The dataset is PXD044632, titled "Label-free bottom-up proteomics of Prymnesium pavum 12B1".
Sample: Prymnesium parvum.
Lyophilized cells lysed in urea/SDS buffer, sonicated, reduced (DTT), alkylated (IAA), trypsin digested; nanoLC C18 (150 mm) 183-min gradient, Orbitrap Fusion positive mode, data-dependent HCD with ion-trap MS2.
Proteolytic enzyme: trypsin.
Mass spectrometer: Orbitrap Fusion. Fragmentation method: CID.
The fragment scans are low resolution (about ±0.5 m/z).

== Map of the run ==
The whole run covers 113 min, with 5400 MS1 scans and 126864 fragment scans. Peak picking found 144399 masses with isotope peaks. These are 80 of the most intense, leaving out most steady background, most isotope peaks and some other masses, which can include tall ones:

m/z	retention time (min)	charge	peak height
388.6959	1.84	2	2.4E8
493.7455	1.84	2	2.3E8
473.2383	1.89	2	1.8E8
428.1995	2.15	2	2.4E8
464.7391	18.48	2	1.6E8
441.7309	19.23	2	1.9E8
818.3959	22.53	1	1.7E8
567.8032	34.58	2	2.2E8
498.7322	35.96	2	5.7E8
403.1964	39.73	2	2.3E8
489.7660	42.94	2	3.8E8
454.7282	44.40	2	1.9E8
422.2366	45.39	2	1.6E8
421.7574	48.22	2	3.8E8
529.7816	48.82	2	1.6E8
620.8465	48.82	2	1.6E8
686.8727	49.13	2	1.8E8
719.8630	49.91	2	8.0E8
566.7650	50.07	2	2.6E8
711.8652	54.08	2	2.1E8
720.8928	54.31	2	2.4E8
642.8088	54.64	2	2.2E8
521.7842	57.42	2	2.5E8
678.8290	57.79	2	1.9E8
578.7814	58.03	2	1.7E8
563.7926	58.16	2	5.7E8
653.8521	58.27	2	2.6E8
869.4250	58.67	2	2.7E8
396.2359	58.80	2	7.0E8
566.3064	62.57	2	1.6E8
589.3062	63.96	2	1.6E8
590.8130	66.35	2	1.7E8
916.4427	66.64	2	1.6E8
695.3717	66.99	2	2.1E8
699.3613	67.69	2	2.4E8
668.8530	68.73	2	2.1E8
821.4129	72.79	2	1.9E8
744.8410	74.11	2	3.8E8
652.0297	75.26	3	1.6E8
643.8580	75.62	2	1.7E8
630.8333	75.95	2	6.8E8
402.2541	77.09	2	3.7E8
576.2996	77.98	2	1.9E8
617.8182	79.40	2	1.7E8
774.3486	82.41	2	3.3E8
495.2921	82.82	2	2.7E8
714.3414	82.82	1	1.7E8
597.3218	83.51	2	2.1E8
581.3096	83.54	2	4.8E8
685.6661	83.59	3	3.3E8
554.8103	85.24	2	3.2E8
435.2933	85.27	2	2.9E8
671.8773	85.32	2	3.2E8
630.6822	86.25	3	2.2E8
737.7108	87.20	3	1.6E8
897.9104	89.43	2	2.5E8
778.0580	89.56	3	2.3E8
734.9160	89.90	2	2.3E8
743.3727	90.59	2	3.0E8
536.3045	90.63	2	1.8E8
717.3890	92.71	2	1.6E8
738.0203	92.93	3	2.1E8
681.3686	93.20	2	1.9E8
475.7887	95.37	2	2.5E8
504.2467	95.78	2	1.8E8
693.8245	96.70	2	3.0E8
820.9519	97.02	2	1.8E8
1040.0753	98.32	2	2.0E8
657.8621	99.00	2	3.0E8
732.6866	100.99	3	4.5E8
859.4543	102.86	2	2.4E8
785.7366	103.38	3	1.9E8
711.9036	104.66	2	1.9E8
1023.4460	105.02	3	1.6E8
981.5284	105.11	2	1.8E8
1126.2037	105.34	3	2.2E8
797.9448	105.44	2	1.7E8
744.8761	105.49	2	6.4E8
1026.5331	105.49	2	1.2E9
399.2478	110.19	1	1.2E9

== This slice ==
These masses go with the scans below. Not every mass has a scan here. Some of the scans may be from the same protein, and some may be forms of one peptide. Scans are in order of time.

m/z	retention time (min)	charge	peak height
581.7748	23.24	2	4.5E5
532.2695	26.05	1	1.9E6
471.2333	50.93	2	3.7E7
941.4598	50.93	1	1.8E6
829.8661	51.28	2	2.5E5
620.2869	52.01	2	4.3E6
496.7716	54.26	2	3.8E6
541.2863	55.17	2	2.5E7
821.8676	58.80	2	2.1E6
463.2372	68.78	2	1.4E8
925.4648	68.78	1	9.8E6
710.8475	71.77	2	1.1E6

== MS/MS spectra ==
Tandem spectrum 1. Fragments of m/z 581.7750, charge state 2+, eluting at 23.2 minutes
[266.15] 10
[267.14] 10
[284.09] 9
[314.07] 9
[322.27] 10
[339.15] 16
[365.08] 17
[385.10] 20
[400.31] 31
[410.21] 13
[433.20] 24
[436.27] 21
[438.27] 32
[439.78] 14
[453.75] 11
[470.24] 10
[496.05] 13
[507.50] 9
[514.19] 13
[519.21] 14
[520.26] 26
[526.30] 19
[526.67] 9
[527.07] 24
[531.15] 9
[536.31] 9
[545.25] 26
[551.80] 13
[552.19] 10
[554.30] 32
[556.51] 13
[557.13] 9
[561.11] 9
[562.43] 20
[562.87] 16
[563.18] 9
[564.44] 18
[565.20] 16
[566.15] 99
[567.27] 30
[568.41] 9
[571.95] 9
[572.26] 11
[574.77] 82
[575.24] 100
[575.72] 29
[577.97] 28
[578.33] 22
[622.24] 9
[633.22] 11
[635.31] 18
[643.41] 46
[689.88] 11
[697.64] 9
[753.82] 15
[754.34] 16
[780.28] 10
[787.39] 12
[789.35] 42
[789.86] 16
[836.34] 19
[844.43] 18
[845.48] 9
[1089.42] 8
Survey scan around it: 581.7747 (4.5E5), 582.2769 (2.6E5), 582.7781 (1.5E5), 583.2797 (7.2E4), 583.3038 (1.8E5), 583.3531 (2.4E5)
Possible identities: no reliable match

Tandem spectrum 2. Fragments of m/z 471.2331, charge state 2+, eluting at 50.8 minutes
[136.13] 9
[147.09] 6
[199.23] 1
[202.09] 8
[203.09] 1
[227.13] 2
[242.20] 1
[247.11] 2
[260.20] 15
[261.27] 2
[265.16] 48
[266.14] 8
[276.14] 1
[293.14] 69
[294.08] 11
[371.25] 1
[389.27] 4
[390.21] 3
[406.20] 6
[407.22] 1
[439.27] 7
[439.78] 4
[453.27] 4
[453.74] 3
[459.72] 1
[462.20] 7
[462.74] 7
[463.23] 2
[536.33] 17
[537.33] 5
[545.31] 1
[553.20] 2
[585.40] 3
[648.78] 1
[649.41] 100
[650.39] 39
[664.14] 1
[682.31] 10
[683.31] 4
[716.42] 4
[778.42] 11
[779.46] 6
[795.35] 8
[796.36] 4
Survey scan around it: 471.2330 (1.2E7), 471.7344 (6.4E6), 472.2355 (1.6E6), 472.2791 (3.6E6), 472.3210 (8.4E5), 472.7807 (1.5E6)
Possible identities:
#1 YEIM(ox)EIK: 0.99
Protein: Uncharacterized protein (AB1Y20_015183, A0AB34JWB3)
Peak labels: y1 = 147.09, y2 = 260.20, a2 = 265.16, b2 = 293.14, y3 = 389.27, b3 = 406.20, b3 iso1 = 407.22, p-H2O(2+) = 462.20, y4 = 536.33, y4 iso1 = 537.33, b4 = 553.20, y5 = 649.41, y5 iso1 = 650.39, b5 = 682.31, b5 iso1 = 683.31, y6 = 778.42, y6 iso1 = 779.46, b6 = 795.35, b6 iso1 = 796.36

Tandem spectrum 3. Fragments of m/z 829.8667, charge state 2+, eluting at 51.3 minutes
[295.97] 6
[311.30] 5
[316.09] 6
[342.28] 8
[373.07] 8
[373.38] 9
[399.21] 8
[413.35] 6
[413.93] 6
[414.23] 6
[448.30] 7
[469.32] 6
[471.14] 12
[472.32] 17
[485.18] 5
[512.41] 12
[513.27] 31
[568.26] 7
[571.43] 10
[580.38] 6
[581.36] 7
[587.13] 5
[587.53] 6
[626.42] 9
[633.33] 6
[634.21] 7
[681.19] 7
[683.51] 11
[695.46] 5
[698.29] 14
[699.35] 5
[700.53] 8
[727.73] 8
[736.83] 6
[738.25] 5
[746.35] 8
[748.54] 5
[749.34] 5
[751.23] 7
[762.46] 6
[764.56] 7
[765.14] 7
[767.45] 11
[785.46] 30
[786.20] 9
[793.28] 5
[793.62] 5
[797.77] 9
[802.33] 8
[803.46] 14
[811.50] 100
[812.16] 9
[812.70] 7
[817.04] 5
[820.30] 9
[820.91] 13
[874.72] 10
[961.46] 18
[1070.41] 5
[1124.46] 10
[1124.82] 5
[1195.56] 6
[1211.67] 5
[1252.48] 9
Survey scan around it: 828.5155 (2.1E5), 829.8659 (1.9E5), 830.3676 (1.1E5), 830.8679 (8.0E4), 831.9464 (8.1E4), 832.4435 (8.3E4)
Possible identities:
#1 M(ox)GDSGAYSAGINAATEK: 0.99
Protein: V-type proton ATPase subunit G (AB1Y20_000924, A0AB34K674)
Peak labels: y4 = 448.30, y10-H2O(2+) = 472.32, y6 = 633.33, b7 = 698.29, b7 iso1 = 699.35, y7 = 746.35, b8-H2O = 767.45, b8 or y8-H2O = 785.46, y8 = 803.46, p-H2O(2+) = 820.91, y9 = 874.72, y10 = 961.46, y11 = 1124.46, y12 = 1195.56, b13 = 1211.67, y13 = 1252.48

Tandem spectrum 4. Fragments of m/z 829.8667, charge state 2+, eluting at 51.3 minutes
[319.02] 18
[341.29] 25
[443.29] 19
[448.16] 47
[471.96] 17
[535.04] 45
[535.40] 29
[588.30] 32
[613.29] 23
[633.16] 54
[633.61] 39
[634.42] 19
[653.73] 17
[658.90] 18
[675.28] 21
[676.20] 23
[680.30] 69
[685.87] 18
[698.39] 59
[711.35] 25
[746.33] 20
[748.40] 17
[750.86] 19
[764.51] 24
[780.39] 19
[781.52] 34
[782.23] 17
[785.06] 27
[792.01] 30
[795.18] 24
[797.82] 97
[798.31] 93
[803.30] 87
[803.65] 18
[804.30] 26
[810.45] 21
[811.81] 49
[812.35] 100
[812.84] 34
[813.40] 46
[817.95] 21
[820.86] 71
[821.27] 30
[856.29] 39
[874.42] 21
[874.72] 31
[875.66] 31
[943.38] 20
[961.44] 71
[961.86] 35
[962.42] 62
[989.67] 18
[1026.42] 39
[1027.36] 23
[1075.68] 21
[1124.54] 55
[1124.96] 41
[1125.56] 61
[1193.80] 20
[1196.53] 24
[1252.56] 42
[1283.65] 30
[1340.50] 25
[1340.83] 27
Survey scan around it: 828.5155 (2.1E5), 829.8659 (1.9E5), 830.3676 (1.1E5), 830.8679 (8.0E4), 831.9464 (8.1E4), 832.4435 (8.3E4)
Same precursor as scan 3 and at about the same time. Recurring here: that scan's y4, y6, y7, y8, y9, y10, y11 and y13.
Possible identities:
#1 M(ox)GDSGAYSAGINAATEK: 0.99
Protein: V-type proton ATPase subunit G (AB1Y20_000924, A0AB34K674)
Peak labels: y4 = 448.16, b6 = 535.04, y6 = 633.16, b7-H2O = 680.30, b7 = 698.39, y7 = 746.33, b8 = 785.06, y8 = 803.30, p-H2O(2+) = 820.86, b9 = 856.29, y9 = 874.72, y10-H2O = 943.38, y10 = 961.44, b11 = 1026.42, b11 iso1 = 1027.36, y11 = 1124.54, y13 = 1252.56

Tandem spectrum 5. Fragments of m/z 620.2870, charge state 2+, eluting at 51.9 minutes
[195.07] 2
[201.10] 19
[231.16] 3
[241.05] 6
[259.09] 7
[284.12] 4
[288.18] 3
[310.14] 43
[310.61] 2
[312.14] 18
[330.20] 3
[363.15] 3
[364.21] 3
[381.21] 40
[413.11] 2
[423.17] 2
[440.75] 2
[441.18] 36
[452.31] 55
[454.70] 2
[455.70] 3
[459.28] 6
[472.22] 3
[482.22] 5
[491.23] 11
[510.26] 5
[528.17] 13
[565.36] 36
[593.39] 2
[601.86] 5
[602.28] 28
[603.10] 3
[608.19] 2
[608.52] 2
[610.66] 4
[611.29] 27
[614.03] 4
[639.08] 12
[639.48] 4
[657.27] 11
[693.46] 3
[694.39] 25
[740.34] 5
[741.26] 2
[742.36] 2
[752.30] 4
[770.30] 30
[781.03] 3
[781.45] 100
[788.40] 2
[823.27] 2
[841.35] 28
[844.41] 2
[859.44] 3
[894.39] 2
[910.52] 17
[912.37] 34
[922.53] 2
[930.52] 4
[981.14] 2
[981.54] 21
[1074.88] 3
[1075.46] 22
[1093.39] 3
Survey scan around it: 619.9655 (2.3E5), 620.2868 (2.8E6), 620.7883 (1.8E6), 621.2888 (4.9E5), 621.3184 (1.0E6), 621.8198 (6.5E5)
Possible identities:
#1 EEAESEIAAYK: 0.99
Protein: V-type proton ATPase subunit G (AB1Y20_000924, A0AB34K674)
Peak labels: a2 = 231.16, b2-H2O = 241.05, b2 = 259.09, y2 = 310.14, b3-H2O = 312.14, b3 = 330.20, y3-H2O = 363.15, y3 = 381.21, b4-H2O = 441.18, y4 = 452.31, b4 = 459.28, y9(2+) = 491.23, b5-H2O = 528.17, y5 = 565.36, p-H2O(2+) = 611.29, b6-H2O = 657.27, y6 = 694.39, b7-H2O = 770.30, y7 = 781.45, b7 = 788.40, b8-H2O = 841.35, b8 = 859.44, y8 = 910.52, b9-H2O = 912.37, b9 = 930.52, y9 = 981.54, b10-H2O = 1075.46

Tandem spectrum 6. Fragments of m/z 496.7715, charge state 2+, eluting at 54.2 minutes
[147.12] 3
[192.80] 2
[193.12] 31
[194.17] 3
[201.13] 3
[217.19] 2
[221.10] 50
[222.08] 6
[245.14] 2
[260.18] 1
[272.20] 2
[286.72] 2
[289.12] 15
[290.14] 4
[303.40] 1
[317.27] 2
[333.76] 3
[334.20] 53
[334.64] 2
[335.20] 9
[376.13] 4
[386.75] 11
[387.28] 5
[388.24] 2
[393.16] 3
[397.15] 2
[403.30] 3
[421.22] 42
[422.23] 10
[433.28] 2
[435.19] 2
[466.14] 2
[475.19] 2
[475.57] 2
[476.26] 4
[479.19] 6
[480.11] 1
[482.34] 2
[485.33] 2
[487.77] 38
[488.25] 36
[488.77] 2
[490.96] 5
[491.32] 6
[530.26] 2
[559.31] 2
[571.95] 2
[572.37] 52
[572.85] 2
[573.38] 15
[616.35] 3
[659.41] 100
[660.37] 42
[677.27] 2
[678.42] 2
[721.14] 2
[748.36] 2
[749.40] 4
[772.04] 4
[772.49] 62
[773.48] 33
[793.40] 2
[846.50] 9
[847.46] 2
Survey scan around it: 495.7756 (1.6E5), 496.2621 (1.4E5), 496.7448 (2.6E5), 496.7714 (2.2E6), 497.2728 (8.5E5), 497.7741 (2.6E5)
Possible identities:
#1 GYLSPSAGLK: 0.99
Protein: Uncharacterized protein (AB1Y20_015183, A0AB34JWB3)
Peak labels: y1 = 147.12, a2 = 193.12, b2 = 221.10, y2 = 260.18, y6(2+) = 286.72, b3 = 334.20, y8(2+) = 386.75, a4 = 393.16, b4-H2O = 403.30, b4 = 421.22, b4 iso1 = 422.23, p-H2O(2+) = 487.77, y6 = 572.37, y7 = 659.41, y7 iso1 = 660.37, y8 = 772.49, y8 iso1 = 773.48, b9 = 846.50, b9 iso1 = 847.46

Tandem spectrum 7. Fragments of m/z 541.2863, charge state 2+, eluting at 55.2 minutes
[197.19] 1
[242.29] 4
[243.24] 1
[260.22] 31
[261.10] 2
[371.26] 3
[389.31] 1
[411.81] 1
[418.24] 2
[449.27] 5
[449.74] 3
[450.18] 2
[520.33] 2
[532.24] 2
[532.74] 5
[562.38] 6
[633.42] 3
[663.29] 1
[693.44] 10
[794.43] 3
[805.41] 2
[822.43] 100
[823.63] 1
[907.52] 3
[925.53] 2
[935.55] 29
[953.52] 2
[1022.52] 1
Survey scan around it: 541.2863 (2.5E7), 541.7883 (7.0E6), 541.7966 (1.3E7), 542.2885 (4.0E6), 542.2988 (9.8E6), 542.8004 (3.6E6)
Relative to scan 2, the neutral mass is about 140.11 Da heavier. Shared peaks include that scan's y2 and y3. Moved by the same mass: scan 2's b4 to 693.44 (b5 here), b5 to 822.43 (b6 here), b6 to 935.55 (b7 here).
Possible identities:
#1 RYEIMEIK: 0.99
Protein: Uncharacterized protein (AB1Y20_015183, A0AB34JWB3)
Peak labels: y2-H2O = 242.29, y2 = 260.22, y3-H2O = 371.26, y3 = 389.31, b3 = 449.27, p-H2O(2+) = 532.24, b4 = 562.38, y5 = 633.42, b5 = 693.44, a6 = 794.43, b6-NH3 = 805.41, b6 = 822.43, b6 iso1 = 823.63, b7 = 935.55

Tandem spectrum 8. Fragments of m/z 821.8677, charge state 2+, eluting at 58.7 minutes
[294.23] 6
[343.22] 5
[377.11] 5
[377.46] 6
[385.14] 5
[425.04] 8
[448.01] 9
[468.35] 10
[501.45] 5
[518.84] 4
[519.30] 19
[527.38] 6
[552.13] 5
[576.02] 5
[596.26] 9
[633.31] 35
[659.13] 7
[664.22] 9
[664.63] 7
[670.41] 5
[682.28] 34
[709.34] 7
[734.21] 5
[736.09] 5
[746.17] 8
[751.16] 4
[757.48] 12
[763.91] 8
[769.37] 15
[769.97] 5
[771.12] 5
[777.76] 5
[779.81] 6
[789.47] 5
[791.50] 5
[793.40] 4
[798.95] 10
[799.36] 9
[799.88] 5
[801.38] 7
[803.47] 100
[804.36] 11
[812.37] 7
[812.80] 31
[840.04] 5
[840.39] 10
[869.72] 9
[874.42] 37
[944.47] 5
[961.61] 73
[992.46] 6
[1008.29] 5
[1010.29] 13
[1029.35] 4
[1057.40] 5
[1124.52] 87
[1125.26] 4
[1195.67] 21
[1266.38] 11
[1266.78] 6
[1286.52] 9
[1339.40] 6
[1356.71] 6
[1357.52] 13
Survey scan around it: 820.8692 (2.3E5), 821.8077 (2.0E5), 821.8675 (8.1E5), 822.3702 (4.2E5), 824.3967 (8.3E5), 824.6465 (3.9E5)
Against scan 3, the neutral mass is about 16.00 Da lighter. The peaks in common include that scan's y6, y7, y8, y9 and y10. Shifted by that mass: that scan's b7 to 682.28.
Possible identities:
#1 MGDSGAYSAGINAATEK: 0.99
Protein: V-type proton ATPase subunit G (AB1Y20_000924, A0AB34K674)
Peak labels: y3 = 377.11, b5 or y4 = 448.01, y5 or b6 = 519.30, y6 = 633.31, b7-H2O = 664.22, y14(2+) = 670.41, b7 = 682.28, y7 = 746.17, b8-H2O = 751.16, b8 = 769.37, y8 = 803.47, y8 iso1 = 804.36, a9 = 812.37, p-H2O(2+) = 812.80, b9 = 840.39, y9 = 874.42, y10-NH3 = 944.47, y10 = 961.61, b11-H2O = 992.46, b11 = 1010.29, y11 or b12 = 1124.52, y12 or b13 = 1195.67, b14 = 1266.38

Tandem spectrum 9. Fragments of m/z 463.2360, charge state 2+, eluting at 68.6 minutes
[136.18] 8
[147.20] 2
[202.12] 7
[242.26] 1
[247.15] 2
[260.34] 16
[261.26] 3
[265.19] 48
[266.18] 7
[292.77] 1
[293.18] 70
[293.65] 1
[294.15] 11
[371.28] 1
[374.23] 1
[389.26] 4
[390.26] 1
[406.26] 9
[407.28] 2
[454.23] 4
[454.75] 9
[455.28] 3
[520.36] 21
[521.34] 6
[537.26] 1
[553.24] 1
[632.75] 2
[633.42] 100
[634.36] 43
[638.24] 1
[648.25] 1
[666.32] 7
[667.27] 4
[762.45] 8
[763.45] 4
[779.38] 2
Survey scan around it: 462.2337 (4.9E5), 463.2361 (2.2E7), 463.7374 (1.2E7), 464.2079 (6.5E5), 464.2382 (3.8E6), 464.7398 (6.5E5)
Compared with scan 2, the neutral mass is about 15.99 Da lighter. Recurring here: scan 2's b2, b3, y1, y2 and y3. Shifted by that mass: that scan's b4 to 537.26, b5 to 666.32, b6 to 779.38, y4 to 520.36, y5 to 633.42.
Possible identities:
#1 YEIMEIK: 0.99
Protein: Uncharacterized protein (AB1Y20_015183, A0AB34JWB3)
Peak labels: y1 = 147.20, y2-H2O = 242.26, y2 = 260.34, a2 = 265.19, b2 = 293.18, y3 = 389.26, y3 iso1 = 390.26, b3 = 406.26, b3 iso1 = 407.28, p-H2O(2+) = 454.23, y4 = 520.36, y4 iso1 = 521.34, b4 = 537.26, y5 = 633.42, y5 iso1 = 634.36, b5 = 666.32, b5 iso1 = 667.27, y6 = 762.45, y6 iso1 = 763.45, b6 = 779.38

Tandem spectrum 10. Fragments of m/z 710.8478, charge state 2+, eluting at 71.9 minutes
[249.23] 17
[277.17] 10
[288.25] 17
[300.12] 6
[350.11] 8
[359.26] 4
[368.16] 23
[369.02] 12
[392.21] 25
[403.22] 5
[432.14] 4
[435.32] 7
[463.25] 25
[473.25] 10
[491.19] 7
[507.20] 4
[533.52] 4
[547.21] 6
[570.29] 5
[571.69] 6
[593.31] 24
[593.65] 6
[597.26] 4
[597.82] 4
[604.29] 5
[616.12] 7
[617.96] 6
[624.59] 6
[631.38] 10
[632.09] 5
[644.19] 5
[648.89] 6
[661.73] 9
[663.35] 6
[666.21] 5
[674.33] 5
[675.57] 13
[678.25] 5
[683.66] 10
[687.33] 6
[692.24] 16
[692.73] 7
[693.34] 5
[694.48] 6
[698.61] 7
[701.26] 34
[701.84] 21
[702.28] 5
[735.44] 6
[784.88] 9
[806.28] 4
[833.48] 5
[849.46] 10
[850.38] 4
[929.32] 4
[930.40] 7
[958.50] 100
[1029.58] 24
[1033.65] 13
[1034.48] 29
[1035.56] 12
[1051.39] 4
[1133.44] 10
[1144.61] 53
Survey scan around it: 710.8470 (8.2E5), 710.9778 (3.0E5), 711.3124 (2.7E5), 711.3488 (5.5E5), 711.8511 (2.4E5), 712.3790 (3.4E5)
Possible identities:
#1 IYDAPTEEVDLR: 0.99
Protein: PH domain-containing protein (AB1Y20_018498, A0AB34JS34)
Peak labels: a2 = 249.23, b2 = 277.17, y2 = 288.25, b3 = 392.21, y3 = 403.22, a4 = 435.32, b4 = 463.25, y5 = 631.38, p-H2O(2+) = 701.84, y8 = 958.50, y9 = 1029.58, b10 = 1133.44, y10 = 1144.61

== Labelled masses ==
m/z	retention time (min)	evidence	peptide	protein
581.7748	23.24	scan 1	unknown	-
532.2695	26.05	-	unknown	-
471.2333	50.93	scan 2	YEIM(ox)EIK	Uncharacterized protein (A0AB34JWB3)
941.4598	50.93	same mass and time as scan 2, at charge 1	YEIM(ox)EIK	Uncharacterized protein (A0AB34JWB3)
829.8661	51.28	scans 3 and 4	M(ox)GDSGAYSAGINAATEK	V-type proton ATPase subunit G (A0AB34K674)
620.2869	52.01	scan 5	EEAESEIAAYK	V-type proton ATPase subunit G (A0AB34K674)
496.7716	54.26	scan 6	GYLSPSAGLK	Uncharacterized protein (A0AB34JWB3)
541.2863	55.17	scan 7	RYEIMEIK	Uncharacterized protein (A0AB34JWB3)
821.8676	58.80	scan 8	MGDSGAYSAGINAATEK	V-type proton ATPase subunit G (A0AB34K674)
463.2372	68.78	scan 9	YEIMEIK	Uncharacterized protein (A0AB34JWB3)
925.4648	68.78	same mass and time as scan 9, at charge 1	YEIMEIK	Uncharacterized protein (A0AB34JWB3)
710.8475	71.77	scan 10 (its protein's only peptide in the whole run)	IYDAPTEEVDLR	PH domain-containing protein (A0AB34JS34) (rests on one peptide)

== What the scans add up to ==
- Scans 2, 6, 7 and 9: 3 peptides of Uncharacterized protein (AB1Y20_015183, A0AB34JWB3). These scans cover residues 62-69 and 92-101 of its 223 residues.
- Scans 3, 4, 5 and 8: 2 peptides of V-type proton ATPase subunit G (AB1Y20_000924, A0AB34K674). These scans cover residues 62-72 and 87-103 of its 132 residues.